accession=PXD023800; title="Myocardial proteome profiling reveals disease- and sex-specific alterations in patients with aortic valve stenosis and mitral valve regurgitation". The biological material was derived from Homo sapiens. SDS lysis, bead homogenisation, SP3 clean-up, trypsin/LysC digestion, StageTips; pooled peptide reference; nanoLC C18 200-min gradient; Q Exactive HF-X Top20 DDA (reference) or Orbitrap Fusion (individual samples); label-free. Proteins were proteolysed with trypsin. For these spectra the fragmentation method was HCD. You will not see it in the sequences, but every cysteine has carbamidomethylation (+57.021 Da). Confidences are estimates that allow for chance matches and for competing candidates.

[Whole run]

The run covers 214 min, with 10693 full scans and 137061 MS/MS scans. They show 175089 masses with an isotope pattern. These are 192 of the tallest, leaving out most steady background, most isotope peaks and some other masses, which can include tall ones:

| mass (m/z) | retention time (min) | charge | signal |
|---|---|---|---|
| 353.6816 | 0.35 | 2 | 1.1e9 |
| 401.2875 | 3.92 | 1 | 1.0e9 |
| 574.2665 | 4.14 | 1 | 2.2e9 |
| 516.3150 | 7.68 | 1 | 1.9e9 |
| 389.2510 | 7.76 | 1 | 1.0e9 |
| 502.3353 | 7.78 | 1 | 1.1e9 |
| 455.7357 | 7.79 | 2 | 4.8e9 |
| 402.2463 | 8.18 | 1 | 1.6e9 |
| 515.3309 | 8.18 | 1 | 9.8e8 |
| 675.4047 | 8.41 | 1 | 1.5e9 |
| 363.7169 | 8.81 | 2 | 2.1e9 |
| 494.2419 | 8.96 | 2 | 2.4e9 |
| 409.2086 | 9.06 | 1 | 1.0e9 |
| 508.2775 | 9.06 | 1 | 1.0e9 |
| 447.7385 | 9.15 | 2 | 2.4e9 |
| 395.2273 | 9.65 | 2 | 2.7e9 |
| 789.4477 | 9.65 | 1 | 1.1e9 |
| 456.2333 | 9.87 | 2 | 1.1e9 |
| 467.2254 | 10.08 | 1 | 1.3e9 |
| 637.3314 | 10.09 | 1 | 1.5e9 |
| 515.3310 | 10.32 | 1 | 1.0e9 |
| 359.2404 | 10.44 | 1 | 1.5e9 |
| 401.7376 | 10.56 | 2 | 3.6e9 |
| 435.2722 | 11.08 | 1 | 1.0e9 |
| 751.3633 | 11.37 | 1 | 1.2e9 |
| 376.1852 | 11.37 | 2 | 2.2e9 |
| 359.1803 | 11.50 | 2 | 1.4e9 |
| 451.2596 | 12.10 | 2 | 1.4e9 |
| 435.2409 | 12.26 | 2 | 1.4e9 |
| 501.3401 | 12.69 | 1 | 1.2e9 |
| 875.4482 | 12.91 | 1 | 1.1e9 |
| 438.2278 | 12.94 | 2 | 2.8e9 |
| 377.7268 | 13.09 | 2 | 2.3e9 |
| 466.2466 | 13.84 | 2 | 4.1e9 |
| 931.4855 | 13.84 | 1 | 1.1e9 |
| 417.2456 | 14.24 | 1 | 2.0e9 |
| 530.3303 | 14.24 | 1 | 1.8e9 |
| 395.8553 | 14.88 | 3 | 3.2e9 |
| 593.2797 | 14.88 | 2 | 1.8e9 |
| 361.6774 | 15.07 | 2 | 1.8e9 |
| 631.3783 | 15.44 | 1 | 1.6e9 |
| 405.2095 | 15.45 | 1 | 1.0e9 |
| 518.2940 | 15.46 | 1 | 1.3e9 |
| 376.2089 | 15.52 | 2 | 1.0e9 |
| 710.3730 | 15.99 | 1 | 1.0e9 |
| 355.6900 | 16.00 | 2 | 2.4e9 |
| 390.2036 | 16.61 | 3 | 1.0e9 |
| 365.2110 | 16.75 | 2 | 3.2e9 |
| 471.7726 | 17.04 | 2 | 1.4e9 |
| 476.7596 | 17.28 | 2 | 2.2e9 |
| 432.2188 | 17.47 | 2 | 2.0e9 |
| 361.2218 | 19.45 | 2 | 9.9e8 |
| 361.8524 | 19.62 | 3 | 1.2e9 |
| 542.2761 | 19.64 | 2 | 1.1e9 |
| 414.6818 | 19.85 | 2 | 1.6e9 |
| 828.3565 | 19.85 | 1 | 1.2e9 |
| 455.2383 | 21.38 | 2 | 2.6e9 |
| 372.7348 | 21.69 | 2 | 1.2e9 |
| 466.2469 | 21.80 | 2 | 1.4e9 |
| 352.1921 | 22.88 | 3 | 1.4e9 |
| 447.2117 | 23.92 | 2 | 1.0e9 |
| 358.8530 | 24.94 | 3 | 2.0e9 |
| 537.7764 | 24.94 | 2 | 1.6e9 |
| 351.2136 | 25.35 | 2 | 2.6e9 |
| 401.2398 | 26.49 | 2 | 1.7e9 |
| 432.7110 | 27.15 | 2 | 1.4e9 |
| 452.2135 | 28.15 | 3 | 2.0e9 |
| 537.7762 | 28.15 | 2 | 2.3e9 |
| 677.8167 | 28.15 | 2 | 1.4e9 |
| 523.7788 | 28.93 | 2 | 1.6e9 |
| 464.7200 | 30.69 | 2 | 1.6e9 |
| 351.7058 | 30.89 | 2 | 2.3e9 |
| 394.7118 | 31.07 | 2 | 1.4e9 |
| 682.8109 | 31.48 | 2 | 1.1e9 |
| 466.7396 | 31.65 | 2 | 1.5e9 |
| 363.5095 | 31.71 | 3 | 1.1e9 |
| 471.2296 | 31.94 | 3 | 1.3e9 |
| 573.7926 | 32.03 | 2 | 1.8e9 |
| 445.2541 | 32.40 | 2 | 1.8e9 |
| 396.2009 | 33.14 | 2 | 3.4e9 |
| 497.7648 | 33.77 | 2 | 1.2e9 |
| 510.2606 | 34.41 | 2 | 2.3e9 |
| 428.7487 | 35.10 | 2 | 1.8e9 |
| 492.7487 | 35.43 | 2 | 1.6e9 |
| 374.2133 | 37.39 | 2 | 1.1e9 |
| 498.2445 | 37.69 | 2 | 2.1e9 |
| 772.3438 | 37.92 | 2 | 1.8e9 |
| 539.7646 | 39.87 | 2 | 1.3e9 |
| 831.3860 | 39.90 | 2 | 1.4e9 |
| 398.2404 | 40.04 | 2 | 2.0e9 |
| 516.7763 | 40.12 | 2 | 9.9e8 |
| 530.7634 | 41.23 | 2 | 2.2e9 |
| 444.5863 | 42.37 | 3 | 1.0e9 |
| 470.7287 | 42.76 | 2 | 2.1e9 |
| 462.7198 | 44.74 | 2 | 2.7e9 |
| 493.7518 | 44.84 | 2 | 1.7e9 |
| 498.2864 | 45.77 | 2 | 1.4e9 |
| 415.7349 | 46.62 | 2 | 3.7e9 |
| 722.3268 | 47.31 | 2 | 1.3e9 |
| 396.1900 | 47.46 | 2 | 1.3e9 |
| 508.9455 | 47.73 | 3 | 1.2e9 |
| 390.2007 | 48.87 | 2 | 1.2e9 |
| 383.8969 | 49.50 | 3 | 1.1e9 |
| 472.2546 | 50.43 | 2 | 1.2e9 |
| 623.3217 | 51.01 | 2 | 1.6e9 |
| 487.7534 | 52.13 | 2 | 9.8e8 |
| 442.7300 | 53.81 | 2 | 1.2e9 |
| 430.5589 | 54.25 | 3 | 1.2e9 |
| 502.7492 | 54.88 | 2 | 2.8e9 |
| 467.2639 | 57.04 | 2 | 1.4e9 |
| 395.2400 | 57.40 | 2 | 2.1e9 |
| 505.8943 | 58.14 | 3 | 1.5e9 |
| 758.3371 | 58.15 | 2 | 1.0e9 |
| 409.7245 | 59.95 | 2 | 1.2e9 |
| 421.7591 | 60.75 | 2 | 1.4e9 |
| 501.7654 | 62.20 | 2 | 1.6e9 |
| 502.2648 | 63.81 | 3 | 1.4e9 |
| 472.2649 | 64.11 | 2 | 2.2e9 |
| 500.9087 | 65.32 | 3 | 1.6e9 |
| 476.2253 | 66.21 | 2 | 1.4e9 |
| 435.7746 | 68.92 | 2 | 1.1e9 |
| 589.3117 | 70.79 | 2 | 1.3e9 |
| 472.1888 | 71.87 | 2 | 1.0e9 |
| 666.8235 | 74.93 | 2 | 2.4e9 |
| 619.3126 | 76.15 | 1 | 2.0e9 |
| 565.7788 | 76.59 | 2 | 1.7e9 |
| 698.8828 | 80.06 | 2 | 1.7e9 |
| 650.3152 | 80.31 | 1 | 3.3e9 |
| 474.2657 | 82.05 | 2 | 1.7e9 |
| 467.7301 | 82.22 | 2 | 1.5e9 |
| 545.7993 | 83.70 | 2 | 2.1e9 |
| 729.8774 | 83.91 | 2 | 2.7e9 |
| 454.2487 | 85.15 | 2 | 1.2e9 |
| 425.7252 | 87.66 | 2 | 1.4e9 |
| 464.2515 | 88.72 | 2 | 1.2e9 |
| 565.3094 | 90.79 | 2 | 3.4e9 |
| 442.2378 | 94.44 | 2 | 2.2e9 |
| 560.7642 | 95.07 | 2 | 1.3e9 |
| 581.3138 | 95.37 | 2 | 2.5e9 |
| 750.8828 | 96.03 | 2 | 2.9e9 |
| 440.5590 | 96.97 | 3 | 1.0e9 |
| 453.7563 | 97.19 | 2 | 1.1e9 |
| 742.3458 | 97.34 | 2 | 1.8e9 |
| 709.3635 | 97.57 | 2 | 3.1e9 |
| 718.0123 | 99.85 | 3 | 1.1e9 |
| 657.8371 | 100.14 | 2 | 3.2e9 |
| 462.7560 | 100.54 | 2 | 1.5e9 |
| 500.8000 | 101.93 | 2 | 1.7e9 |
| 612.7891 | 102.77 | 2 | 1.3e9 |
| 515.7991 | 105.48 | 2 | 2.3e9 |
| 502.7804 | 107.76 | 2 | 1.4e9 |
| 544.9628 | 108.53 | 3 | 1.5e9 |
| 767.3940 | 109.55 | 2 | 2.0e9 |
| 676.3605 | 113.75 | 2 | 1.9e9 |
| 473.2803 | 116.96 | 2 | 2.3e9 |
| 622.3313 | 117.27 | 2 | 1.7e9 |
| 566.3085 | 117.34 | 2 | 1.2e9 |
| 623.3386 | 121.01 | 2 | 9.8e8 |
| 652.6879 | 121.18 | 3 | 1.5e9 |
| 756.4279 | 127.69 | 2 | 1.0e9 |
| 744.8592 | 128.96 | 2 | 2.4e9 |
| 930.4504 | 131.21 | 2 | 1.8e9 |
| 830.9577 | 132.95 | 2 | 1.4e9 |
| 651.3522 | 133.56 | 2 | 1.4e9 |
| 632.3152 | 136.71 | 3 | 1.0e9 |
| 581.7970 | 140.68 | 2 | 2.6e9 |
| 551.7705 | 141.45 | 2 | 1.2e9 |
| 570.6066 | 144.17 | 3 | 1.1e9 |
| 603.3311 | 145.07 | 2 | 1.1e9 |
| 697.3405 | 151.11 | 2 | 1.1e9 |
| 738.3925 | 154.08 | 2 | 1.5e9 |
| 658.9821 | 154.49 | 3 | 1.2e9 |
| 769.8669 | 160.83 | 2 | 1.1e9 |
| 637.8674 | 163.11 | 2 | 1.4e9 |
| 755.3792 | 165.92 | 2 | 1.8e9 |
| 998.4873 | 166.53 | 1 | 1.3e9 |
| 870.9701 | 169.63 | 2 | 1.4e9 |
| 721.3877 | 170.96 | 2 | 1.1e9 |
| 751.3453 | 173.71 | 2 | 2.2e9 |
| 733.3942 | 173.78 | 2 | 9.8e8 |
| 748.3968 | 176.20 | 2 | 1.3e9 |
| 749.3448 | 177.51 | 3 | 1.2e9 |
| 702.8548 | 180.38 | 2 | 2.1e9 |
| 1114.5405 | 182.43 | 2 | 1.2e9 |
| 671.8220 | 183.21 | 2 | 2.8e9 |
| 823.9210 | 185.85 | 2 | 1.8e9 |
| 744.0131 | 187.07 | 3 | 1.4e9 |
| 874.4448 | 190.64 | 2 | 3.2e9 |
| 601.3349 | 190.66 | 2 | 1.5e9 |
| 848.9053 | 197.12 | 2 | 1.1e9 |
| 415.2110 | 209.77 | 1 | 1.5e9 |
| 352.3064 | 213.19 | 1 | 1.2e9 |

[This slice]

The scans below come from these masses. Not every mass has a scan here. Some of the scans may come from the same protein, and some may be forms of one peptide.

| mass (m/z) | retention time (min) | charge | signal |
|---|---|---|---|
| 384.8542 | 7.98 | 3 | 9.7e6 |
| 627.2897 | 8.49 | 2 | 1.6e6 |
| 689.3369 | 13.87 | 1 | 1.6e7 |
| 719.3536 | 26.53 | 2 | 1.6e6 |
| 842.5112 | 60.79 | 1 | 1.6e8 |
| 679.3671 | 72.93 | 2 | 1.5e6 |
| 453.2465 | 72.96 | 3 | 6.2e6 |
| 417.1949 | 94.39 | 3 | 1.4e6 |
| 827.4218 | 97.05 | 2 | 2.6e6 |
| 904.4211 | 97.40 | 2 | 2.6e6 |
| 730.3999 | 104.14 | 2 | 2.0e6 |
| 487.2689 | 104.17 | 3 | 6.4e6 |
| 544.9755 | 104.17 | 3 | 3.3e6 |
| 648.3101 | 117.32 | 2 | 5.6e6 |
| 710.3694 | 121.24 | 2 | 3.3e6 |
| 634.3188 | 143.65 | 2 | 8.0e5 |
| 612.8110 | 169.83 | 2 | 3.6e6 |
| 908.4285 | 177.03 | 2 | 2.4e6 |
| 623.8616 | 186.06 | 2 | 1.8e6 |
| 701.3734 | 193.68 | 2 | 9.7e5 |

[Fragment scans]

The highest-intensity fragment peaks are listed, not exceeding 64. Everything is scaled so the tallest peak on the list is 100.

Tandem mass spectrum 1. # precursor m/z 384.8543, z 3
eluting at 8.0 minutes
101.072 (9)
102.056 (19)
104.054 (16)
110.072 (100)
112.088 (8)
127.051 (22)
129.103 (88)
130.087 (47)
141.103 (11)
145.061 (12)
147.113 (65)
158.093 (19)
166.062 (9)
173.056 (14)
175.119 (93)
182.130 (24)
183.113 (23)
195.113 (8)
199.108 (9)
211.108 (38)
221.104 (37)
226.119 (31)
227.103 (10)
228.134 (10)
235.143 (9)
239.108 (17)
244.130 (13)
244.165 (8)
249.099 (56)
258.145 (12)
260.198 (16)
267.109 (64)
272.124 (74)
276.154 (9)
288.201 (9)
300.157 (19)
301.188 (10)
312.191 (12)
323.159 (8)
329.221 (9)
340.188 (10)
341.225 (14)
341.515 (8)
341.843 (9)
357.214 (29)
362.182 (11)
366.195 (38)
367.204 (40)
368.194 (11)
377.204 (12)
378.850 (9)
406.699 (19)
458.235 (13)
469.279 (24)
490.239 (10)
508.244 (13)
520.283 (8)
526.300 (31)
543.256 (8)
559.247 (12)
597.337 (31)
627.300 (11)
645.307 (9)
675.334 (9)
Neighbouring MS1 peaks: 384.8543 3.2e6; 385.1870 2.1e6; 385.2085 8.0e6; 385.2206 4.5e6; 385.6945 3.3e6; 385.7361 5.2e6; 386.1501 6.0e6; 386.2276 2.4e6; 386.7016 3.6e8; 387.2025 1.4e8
Assignments: 101.072 immonium Q; 102.056 a_1; 104.054 immonium M; 110.072 immonium H; 129.103 y_1-H2O; 130.087 y_1-NH3; 147.113 y_1; 249.099 b_2-H2O; 258.145 y_2-H2O; 267.109 b_2; 276.154 y_2; 323.159 b_5^2; 362.182 b_3-H2O; 377.204 y_3; 378.850 precursor-H2O^3; 490.239 b_4-H2O; 508.244 b_4; 627.300 b_5-H2O; 645.307 b_5
Candidate: EHLQHMTEK
Match confidence: 99%
Likely co-fragmented peptide: GDAGPAGPK, charge 2, m/z 385.20; its peaks: 173.056 b_2; 244.165 y_2; 301.188 y_3; 469.279 y_5; 526.300 y_6; 597.337 y_7

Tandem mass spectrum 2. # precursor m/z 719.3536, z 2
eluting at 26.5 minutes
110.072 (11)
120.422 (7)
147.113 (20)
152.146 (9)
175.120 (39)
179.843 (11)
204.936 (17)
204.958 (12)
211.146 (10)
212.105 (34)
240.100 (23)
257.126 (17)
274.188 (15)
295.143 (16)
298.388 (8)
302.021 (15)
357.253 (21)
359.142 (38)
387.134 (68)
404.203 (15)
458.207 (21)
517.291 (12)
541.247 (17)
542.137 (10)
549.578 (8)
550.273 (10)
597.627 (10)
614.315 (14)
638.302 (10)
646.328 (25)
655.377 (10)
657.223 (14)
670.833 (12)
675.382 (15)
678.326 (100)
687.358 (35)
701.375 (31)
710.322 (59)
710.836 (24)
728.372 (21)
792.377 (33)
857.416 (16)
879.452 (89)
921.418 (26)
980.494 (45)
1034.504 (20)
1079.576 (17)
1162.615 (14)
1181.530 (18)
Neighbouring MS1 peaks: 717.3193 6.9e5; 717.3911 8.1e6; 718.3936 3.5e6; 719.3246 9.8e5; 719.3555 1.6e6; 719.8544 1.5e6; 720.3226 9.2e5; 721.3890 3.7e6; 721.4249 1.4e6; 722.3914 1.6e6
Assignments: 110.072 immonium H; 147.113 y_1; 212.105 b_2; 295.143 b_3-CH4SO; 357.253 y_3; 359.142 b_3; 458.207 b_4; 517.291 y_4; 541.247 b_5-H2O; 638.302 b_6-H2O; 670.833 y_12^2; 687.358 precursor-CH4SO^2; 710.836 precursor-NH3^2; 879.452 y_8; 921.418 b_9; 980.494 y_9; 1079.576 y_10; 1162.615 y_11-CH4SO
Candidate: PNM[Oxidation]VTPGHACPIK
Match confidence: 99%

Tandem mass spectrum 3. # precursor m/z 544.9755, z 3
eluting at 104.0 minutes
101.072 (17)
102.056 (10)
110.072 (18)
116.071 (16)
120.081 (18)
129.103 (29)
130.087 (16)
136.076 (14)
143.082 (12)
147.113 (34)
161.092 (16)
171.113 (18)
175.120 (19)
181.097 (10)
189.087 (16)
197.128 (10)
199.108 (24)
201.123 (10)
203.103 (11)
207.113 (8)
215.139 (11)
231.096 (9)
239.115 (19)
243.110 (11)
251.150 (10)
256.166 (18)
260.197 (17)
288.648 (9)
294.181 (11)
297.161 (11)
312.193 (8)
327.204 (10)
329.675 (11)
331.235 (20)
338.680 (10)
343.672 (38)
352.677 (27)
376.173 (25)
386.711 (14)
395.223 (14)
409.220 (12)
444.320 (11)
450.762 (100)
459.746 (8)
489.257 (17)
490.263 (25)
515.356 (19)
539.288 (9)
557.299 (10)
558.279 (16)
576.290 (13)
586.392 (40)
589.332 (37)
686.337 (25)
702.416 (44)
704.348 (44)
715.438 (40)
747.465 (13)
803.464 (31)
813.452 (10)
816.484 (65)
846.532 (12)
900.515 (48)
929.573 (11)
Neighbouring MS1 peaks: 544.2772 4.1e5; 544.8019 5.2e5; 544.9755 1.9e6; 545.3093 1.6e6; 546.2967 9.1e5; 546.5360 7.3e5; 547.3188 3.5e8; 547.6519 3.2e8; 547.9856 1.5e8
Assignments: 101.072 immonium Q; 102.056 immonium E; 110.072 immonium H; 129.103 y_1-H2O; 130.087 y_1-NH3; 143.082 internal AA; 147.113 y_1; 197.128 internal IT-H2O; 201.123 internal LS; 203.103 internal TE-CO; 215.139 internal IT; 231.096 internal TE; 239.115 b_2; 251.150 internal HL; 256.166 internal AAL; 260.197 y_2; 288.648 b_5^2; 327.204 internal AALA; 331.235 y_3; 343.672 b_6-H2O^2; 352.677 b_6^2; 376.173 b_3; 409.220 b_7^2; 444.320 y_4; 459.746 b_8^2; 489.257 b_4; 515.356 y_5; 558.279 b_5-H2O; 576.290 b_5; 586.392 y_6; 686.337 b_6-H2O; 704.348 b_6; 715.438 y_7; 816.484 y_8; 929.573 y_9
Candidate: THHLSQITEAALALK
Match confidence: 99%

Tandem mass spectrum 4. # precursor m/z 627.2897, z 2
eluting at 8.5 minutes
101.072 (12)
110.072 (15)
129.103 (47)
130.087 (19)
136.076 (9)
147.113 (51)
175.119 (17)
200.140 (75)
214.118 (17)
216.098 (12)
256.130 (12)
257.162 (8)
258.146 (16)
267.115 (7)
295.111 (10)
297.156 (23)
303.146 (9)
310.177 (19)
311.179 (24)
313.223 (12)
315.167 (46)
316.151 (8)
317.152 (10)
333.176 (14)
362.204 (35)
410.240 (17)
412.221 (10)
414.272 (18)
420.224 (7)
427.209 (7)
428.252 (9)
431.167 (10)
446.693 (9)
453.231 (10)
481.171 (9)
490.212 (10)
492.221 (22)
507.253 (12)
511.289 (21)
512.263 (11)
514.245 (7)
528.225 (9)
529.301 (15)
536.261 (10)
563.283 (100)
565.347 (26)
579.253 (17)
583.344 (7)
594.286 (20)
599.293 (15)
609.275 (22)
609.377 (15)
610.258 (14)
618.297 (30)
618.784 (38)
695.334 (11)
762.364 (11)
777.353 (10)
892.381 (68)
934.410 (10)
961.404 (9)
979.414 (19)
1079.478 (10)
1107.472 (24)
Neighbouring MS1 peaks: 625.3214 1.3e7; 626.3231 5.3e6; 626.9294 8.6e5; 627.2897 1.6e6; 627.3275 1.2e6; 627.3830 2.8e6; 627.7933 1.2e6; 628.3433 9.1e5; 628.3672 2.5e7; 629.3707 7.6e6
Assignments: 101.072 immonium Q; 129.103 y_1-H2O; 130.087 y_1-NH3; 136.076 immonium Y; 147.113 y_1; 257.162 y_2-H2O; 258.146 y_2-NH3; 303.146 b_2-NH3; 362.204 y_3; 446.693 b_8^2; 490.212 b_9^2; 492.221 b_4; 579.253 b_5; 618.784 precursor-NH3^2; 762.364 y_7; 777.353 b_7; 892.381 b_8; 934.410 y_9; 961.404 b_9-H2O; 979.414 b_9; 1079.478 a_10; 1107.472 b_10
Candidate: YRGDSPTDSQK
Match confidence: 99%

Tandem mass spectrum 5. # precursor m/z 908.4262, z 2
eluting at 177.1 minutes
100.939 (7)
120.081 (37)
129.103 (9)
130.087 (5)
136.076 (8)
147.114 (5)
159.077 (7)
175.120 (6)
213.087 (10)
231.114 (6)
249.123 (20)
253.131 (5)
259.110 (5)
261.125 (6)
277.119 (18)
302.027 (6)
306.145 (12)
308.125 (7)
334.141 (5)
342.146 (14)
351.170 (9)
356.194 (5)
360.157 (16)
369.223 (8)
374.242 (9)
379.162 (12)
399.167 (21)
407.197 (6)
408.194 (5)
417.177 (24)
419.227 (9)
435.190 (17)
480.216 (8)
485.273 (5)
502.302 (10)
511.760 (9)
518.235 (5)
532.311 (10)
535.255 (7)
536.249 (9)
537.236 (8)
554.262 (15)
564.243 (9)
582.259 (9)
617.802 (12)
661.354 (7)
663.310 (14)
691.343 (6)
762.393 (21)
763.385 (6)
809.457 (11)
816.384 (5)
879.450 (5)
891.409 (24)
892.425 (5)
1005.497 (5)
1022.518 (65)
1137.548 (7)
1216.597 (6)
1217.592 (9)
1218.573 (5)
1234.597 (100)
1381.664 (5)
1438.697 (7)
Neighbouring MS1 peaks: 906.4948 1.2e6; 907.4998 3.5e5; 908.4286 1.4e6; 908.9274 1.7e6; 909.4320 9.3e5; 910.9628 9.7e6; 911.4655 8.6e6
Assignments: 120.081 immonium F; 129.103 y_1-H2O; 130.087 y_1-NH3; 136.076 immonium Y; 147.114 y_1; 159.077 internal TG; 213.087 internal PD; 249.123 a_2; 259.110 b_2-H2O; 261.125 internal PY; 277.119 b_2; 306.145 internal FTG; 360.157 b_3-H2O; 417.177 b_4-H2O; 419.227 y_4; 435.190 b_4; 511.760 y_9^2; 532.311 y_5; 554.262 a_5; 564.243 b_5-H2O; 582.259 b_5; 617.802 y_11^2; 661.354 y_6; 691.343 y_12^2; 762.393 y_7; 1005.497 y_9-NH3; 1022.518 y_9; 1137.548 y_10; 1216.597 y_11-H2O; 1234.597 y_11; 1381.664 y_12; 1438.697 y_13
Candidate: EFTGFPDPYTELNTGK
Match confidence: 99%

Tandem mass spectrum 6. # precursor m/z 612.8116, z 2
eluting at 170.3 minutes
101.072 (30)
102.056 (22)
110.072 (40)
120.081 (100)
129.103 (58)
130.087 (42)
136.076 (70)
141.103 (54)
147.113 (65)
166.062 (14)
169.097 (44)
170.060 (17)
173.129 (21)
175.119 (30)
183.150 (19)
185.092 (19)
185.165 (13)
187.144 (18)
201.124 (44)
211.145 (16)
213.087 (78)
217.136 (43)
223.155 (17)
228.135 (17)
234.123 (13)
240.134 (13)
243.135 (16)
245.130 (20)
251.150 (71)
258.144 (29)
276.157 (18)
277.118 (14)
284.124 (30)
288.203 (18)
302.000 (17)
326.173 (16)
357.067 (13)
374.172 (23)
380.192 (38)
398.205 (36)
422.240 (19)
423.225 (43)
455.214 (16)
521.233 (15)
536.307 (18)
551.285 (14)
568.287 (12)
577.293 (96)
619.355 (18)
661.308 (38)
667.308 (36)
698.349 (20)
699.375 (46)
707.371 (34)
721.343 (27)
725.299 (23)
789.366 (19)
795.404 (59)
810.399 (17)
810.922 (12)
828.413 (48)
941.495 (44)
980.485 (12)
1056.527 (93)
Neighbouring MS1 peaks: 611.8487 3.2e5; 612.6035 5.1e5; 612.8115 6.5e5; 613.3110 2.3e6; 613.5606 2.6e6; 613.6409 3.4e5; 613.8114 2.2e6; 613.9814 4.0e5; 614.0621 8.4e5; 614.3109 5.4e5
Assignments: 102.056 immonium E; 120.081 immonium F; 129.103 y_1-H2O; 130.087 y_1-NH3; 136.076 immonium Y; 141.103 a_2; 147.113 y_1; 169.097 b_2; 185.092 internal PD-CO; 213.087 internal PD; 243.135 internal LE; 258.144 y_2-H2O; 276.157 y_2; 277.118 internal FE; 284.124 b_3; 326.173 internal PDL; 423.225 y_3; 455.214 internal PDLE; 536.307 y_4; 568.287 y_9-H2O^2; 577.293 y_9^2; 699.375 y_5; 810.399 y_6-H2O; 828.413 y_6; 941.495 y_7; 1056.527 y_8
Candidate: APDLEYLFEK
Match confidence: 99%

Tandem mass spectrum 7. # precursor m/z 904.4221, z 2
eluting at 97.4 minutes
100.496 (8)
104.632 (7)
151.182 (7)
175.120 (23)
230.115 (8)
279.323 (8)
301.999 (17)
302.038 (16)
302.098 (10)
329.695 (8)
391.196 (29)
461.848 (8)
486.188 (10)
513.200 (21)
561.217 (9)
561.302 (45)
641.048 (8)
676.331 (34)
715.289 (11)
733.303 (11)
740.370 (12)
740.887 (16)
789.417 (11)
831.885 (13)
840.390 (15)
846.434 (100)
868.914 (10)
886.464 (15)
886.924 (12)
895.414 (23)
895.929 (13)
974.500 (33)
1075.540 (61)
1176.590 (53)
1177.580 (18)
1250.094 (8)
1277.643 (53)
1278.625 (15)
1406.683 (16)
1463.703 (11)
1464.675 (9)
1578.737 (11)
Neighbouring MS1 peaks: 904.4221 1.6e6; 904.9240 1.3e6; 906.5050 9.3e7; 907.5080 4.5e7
Assignments: 175.120 y_1; 230.115 b_3; 302.098 internal DGE; 391.196 y_3; 513.200 b_6-H2O; 561.302 y_5; 676.331 y_6; 715.289 b_8-H2O; 733.303 b_8; 789.417 y_7; 831.885 y_16-NH3^2; 840.390 y_16^2; 846.434 y_8; 868.914 y_17^2; 895.414 precursor-H2O^2; 974.500 y_9; 1075.540 y_10; 1176.590 y_11; 1277.643 y_12; 1406.683 y_13; 1463.703 y_14; 1578.737 y_15
Candidate: AGTDGETTTQGLDGLSER
Match confidence: 99%

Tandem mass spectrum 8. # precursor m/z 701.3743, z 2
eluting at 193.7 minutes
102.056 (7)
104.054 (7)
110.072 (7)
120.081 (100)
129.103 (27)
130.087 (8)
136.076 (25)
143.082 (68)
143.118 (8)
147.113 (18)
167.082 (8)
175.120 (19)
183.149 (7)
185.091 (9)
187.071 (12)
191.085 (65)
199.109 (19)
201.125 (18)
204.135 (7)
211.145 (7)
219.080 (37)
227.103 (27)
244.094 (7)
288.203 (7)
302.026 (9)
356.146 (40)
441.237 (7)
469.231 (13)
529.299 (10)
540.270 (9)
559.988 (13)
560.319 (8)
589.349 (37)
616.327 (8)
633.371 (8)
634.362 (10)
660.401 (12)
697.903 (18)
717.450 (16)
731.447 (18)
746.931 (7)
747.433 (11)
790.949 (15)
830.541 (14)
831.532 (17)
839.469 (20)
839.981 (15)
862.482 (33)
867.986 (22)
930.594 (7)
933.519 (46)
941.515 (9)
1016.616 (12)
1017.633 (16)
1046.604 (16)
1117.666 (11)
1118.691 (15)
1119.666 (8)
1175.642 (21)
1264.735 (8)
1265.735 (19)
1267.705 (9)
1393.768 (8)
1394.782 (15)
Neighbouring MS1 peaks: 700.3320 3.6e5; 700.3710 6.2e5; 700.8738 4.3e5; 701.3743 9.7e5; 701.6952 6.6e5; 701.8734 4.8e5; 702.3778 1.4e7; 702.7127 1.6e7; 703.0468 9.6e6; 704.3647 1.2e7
Assignments: 102.056 immonium E; 104.054 immonium M; 175.120 y_1; 199.109 a_2; 227.103 b_2; 288.203 y_2; 356.146 b_3; 441.237 a_4; 469.231 b_4; 540.270 b_5; 660.401 y_6; 731.447 y_7; 862.482 y_8; 933.519 y_9; 1046.604 y_10; 1175.642 y_11
Candidate: PEEIAMATVTALR
Match confidence: 99%

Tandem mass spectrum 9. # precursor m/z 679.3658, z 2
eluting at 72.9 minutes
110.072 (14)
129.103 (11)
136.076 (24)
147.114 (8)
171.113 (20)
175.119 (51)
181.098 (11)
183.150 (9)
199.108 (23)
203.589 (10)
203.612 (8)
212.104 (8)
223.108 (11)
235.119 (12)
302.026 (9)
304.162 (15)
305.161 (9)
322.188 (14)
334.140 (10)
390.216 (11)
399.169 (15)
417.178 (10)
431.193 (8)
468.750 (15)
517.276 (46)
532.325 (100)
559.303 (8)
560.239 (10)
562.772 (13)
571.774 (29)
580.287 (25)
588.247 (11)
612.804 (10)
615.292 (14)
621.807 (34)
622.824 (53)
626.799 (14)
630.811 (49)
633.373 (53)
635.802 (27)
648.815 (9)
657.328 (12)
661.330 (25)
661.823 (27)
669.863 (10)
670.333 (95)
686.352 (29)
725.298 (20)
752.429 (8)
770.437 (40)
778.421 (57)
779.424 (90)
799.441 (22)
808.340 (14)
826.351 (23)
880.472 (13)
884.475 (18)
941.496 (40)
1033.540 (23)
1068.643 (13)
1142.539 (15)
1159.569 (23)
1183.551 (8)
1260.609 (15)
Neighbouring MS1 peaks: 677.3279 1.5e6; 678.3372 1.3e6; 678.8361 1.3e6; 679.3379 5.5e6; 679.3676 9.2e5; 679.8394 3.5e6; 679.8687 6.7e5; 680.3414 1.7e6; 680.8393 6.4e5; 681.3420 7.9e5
Assignments: 110.072 immonium H; 175.119 y_1; 183.150 a_2; 304.162 y_2; 468.750 y_8^2; 517.276 y_9^2; 559.303 b_5; 622.824 y_11^2; 686.352 y_6; 1033.540 y_9
Candidate: IPNPHLGPVEER
Match confidence: 99%

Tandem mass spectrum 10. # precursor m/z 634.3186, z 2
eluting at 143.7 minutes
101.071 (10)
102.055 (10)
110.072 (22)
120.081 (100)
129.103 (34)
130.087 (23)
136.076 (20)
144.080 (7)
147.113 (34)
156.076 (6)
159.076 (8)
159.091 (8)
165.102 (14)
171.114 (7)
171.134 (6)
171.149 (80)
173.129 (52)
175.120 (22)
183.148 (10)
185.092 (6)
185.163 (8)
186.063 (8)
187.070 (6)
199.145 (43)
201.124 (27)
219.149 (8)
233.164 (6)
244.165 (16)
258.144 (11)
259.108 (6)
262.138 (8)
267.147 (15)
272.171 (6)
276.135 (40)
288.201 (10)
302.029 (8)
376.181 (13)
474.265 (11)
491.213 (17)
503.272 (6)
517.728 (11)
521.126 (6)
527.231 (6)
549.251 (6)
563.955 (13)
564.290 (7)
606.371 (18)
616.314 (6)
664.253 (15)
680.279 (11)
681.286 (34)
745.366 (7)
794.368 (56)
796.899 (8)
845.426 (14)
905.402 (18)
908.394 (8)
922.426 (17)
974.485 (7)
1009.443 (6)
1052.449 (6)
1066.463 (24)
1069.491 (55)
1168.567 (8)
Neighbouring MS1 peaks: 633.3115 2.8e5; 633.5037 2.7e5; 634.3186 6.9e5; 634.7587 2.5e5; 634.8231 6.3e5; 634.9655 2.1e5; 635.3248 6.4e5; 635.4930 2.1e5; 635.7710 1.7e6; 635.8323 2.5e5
Assignments: 101.071 immonium Q; 120.081 immonium F; 129.103 y_1-H2O; 130.087 y_1-NH3; 147.113 y_1; 159.091 immonium W; 171.149 a_2; 199.145 b_2; 262.138 y_2; 276.135 internal FQ; 376.181 y_3; 474.265 b_4; 491.213 y_4; 664.253 y_5-NH3; 681.286 y_5; 794.368 y_6; 905.402 y_7-NH3; 922.426 y_7; 1052.449 y_8-NH3; 1069.491 y_8; 1168.567 y_9
Candidate: VVFQIW[Trp->Kynurenin]DNDK
Match confidence: 90%

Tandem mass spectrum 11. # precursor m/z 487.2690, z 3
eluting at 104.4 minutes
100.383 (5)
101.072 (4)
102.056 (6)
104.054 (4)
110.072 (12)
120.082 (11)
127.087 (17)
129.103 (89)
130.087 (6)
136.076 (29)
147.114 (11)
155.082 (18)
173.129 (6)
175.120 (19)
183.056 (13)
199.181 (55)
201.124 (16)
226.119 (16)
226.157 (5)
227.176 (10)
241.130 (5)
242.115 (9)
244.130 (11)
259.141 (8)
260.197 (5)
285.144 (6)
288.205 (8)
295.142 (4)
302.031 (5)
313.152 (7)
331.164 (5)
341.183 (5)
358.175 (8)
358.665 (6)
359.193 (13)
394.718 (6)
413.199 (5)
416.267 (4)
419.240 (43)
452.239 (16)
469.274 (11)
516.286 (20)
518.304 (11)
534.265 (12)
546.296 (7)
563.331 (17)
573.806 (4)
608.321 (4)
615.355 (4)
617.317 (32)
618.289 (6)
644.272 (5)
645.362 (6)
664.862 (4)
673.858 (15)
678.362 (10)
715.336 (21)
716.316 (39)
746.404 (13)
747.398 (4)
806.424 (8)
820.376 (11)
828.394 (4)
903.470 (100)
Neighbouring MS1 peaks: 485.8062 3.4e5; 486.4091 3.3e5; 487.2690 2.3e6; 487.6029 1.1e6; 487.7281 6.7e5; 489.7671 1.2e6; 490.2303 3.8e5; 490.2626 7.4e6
Assignments: 101.072 immonium Q; 120.082 immonium F; 175.120 y_1; 199.181 a_2; 227.176 b_2; 288.205 y_2; 331.164 y_5-NH3^2; 341.183 internal DKP; 416.267 y_3; 452.239 y_7^2; 516.286 y_8^2; 546.296 y_4-NH3; 563.331 y_4; 573.806 y_9^2; 608.321 y_10-H2O^2; 617.317 y_10^2; 664.862 y_11-H2O^2; 673.858 y_11^2; 678.362 y_5; 806.424 y_6; 903.470 y_7
Candidate: LLSDKPQDFQIR
Match confidence: 99%

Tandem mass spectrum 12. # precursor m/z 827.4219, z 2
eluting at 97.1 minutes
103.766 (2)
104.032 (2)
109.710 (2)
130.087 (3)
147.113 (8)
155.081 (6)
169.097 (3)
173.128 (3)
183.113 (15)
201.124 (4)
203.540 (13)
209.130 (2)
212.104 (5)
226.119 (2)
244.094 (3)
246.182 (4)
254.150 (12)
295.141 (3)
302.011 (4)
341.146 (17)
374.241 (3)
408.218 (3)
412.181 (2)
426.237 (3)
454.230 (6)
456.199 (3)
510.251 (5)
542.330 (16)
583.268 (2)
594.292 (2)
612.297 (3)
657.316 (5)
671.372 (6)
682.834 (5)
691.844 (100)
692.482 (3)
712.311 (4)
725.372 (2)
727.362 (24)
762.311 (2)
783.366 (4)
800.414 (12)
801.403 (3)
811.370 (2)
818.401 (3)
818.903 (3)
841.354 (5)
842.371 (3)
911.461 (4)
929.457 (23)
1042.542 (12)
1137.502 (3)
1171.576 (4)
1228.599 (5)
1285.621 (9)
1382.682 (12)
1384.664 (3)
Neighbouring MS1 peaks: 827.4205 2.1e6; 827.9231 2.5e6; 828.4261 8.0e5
Assignments: 130.087 y_1-NH3; 147.113 y_1; 155.081 internal PG; 169.097 internal AP; 173.128 a_2; 183.113 b_2-H2O; 201.124 b_2; 212.104 internal PGG; 226.119 internal APG; 244.094 internal GGE; 246.182 y_2; 254.150 b_3-H2O; 341.146 internal PGGE; 374.241 y_4; 426.237 b_5; 454.230 internal PGGEI; 542.330 y_6; 594.292 b_7-H2O; 612.297 b_7; 671.372 y_7; 682.834 y_14-H2O^2; 691.844 y_14^2; 727.362 y_15^2; 800.414 y_8; 818.903 precursor-NH3^2; 929.457 y_9; 1042.542 y_10; 1171.576 y_11; 1228.599 y_12; 1285.621 y_13; 1382.682 y_14
Candidate: ISAPGGEIEEEPAGAVK
Match confidence: 99%

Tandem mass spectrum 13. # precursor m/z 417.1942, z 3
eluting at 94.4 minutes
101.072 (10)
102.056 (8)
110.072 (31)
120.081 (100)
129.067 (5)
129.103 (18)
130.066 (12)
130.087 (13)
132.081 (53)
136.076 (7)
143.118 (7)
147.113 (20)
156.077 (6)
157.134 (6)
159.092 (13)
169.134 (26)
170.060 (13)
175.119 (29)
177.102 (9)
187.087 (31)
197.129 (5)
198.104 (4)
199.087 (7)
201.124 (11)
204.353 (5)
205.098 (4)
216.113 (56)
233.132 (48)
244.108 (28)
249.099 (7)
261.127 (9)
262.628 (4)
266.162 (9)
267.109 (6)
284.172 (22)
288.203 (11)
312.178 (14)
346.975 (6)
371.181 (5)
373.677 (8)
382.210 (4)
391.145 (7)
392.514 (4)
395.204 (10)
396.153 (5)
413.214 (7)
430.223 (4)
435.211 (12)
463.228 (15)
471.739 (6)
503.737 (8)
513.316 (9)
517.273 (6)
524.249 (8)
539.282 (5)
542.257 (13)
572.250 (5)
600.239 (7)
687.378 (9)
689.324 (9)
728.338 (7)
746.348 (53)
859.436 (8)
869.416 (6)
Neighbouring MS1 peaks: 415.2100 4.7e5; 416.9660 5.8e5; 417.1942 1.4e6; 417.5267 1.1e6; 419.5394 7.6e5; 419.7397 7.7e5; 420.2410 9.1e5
Assignments: 102.056 immonium E; 110.072 immonium H; 120.081 immonium F; 129.103 y_1-H2O; 130.087 y_1-NH3; 147.113 y_1; 159.092 immonium W; 177.102 internal GF-CO; 198.104 y_3-H2O^2; 205.098 internal GF; 216.113 a_2; 233.132 internal M[Oxidation]I-CO; 244.108 b_2; 249.099 internal EH-H2O; 261.127 internal M[Oxidation]I; 262.628 y_4-H2O^2; 266.162 y_2-H2O; 267.109 internal EH; 284.172 y_2; 373.677 y_6^2; 391.145 b_3; 395.204 y_3-H2O; 396.153 internal EEH; 413.214 y_3; 430.223 y_7^2; 471.739 y_8-CH4SO^2; 503.737 y_8^2; 524.249 y_4-H2O; 542.257 y_4; 689.324 y_5; 728.338 y_6-H2O; 746.348 y_6; 859.436 y_7
Candidate: GWM[Oxidation]IGFEEHK
Match confidence: 99%

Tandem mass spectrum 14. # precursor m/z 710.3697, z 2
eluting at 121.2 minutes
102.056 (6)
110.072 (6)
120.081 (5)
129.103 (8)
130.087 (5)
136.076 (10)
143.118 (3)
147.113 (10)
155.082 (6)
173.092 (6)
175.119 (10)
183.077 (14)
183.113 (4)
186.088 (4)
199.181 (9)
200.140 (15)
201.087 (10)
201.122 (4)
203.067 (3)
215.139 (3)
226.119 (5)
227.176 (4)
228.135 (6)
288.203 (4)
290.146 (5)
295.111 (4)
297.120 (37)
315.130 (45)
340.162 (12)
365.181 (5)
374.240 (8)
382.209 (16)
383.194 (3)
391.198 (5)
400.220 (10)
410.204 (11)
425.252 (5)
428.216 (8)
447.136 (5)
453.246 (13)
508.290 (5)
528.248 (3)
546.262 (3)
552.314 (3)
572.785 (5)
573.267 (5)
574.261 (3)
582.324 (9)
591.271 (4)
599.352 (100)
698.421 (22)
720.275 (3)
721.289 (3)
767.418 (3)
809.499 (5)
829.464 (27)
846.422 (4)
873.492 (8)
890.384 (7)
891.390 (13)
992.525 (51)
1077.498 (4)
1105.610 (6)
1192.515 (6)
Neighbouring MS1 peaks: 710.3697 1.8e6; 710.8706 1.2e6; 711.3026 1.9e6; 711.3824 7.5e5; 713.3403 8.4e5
Assignments: 102.056 a_1; 129.103 y_1-H2O; 130.087 y_1-NH3; 136.076 immonium Y; 147.113 y_1; 173.092 a_2; 183.077 b_2-H2O; 186.088 internal AN; 200.140 internal NI-CO; 201.087 b_2; 226.119 internal PQ; 228.135 internal NI; 295.111 internal YM; 297.120 b_3-H2O; 315.130 b_3; 340.162 internal PQN; 374.240 y_3; 391.198 internal NIY; 400.220 a_4; 410.204 b_4-H2O; 428.216 b_4; 453.246 internal PQNI; 573.267 b_5-H2O; 582.324 y_5-NH3; 599.352 y_5; 698.421 y_6; 829.464 y_7; 992.525 y_8; 1105.610 y_9
Candidate: EANIYMVPQNIK
Match confidence: 99%

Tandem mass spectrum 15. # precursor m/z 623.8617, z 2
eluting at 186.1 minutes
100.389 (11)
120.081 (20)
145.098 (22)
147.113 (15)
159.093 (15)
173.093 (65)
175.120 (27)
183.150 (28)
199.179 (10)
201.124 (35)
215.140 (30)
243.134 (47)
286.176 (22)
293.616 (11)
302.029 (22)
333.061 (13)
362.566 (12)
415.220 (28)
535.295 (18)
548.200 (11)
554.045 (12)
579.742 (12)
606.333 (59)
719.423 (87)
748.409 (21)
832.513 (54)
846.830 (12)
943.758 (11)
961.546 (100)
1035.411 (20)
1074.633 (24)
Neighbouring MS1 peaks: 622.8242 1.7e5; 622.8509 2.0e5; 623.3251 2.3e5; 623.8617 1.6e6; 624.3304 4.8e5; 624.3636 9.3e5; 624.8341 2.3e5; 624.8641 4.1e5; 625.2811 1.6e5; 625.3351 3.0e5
Assignments: 145.098 a_2; 159.093 immonium W; 173.093 b_2; 175.120 y_1; 215.140 internal IE-CO; 243.134 internal IE; 286.176 b_3; 415.220 b_4; 535.295 y_4; 606.333 y_5; 719.423 y_6; 832.513 y_7; 961.546 y_8; 1074.633 y_9
Candidate: TAIEILAW[Trp->Kynurenin]GLR
Match confidence: 85%

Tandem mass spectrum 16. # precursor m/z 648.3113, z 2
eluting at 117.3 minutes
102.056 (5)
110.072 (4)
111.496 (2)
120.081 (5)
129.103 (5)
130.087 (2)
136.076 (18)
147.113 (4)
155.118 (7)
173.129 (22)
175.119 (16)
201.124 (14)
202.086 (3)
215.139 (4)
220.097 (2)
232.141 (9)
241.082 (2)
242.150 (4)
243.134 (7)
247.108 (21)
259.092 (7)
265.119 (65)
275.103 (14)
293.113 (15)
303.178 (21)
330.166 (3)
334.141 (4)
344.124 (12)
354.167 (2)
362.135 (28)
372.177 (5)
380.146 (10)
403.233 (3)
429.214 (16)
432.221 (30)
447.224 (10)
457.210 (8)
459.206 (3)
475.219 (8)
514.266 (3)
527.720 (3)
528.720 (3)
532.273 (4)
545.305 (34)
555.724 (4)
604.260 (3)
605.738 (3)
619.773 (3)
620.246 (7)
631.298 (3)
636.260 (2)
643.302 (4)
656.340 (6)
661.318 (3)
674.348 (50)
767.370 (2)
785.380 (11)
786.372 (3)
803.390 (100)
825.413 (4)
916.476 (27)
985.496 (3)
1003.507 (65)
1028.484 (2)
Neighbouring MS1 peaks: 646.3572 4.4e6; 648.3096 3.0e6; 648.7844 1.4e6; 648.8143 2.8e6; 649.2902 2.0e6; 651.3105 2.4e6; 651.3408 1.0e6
Assignments: 102.056 a_1; 136.076 immonium Y; 173.129 internal SI-CO; 175.119 y_1; 201.124 internal SI; 215.139 internal IE-CO; 232.141 y_2; 241.082 internal EE-H2O; 243.134 internal IE; 259.092 internal EE; 265.119 a_2; 275.103 b_2-H2O; 293.113 b_2; 303.178 y_3; 330.166 internal SIE; 354.167 internal IEE-H2O; 362.135 b_3-H2O; 372.177 internal IEE; 380.146 b_3; 432.221 y_4; 459.206 internal SIEE; 475.219 b_4-H2O; 545.305 y_5; 604.260 b_5-H2O; 656.340 y_6-H2O; 674.348 y_6; 785.380 y_7-H2O; 803.390 y_7; 916.476 y_8; 985.496 y_9-H2O; 1003.507 y_9
Candidate: EYSIEEIEAGR
Match confidence: 99%

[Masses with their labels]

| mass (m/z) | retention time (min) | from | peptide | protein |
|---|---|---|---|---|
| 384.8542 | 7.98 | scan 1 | EHLQHMTEK | SDHAF2 |
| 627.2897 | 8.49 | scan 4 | YRGDSPTDSQK | SDHAF2 |
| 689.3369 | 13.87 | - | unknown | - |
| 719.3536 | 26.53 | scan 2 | PNM[Oxidation]VTPGHACPIK | ALDOC |
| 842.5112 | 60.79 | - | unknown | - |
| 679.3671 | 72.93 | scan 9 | IPNPHLGPVEER | DYSF |
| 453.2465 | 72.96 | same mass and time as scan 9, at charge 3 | IPNPHLGPVEER | DYSF |
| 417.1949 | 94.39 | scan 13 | GWM[Oxidation]IGFEEHK | DYSF |
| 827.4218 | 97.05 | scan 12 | ISAPGGEIEEEPAGAVK | DYSF |
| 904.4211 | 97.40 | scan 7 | AGTDGETTTQGLDGLSER | ALDOC |
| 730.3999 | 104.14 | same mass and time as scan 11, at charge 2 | LLSDKPQDFQIR | DYSF |
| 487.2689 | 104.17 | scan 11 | LLSDKPQDFQIR | DYSF |
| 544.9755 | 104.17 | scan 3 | THHLSQITEAALALK | DYSF |
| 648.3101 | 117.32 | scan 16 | EYSIEEIEAGR | DYSF |
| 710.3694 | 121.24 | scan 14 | EANIYMVPQNIK | DYSF |
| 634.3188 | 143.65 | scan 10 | VVFQIW[Trp->Kynurenin]DNDK | DYSF |
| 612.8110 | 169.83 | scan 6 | APDLEYLFEK | SDHAF2 |
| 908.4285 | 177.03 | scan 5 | EFTGFPDPYTELNTGK | DYSF |
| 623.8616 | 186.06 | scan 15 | TAIEILAW[Trp->Kynurenin]GLR | DYSF (or a close relative) |
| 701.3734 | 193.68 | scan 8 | PEEIAMATVTALR | ALDOC |

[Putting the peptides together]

- Scans 1, 4 and 6: 3 peptides of Succinate dehydrogenase assembly factor 2, mitochondrial (SDHAF2, Q9NX18). These scans cover residues 35-45, 92-100 and 155-164 of its 166 residues.
- Scans 2, 7 and 8: 3 peptides of Fructose-bisphosphate aldolase C (ALDOC, P09972). These scans cover residues 117-134, 231-243 and 246-258 of its 364 residues.
- Scans 3, 5, 9, 10, 11, 12, 13, 14, 15 and 16: 10 peptides of Dysferlin (DYSF, O75923). These scans cover residues 212-223, 485-501, 531-546, 745-759, 1315-1326, 1332-1342, 1727-1749, 1842-1851 and 1906-1915 of its 2080 residues. 1 of the peptides could also come from a close relative.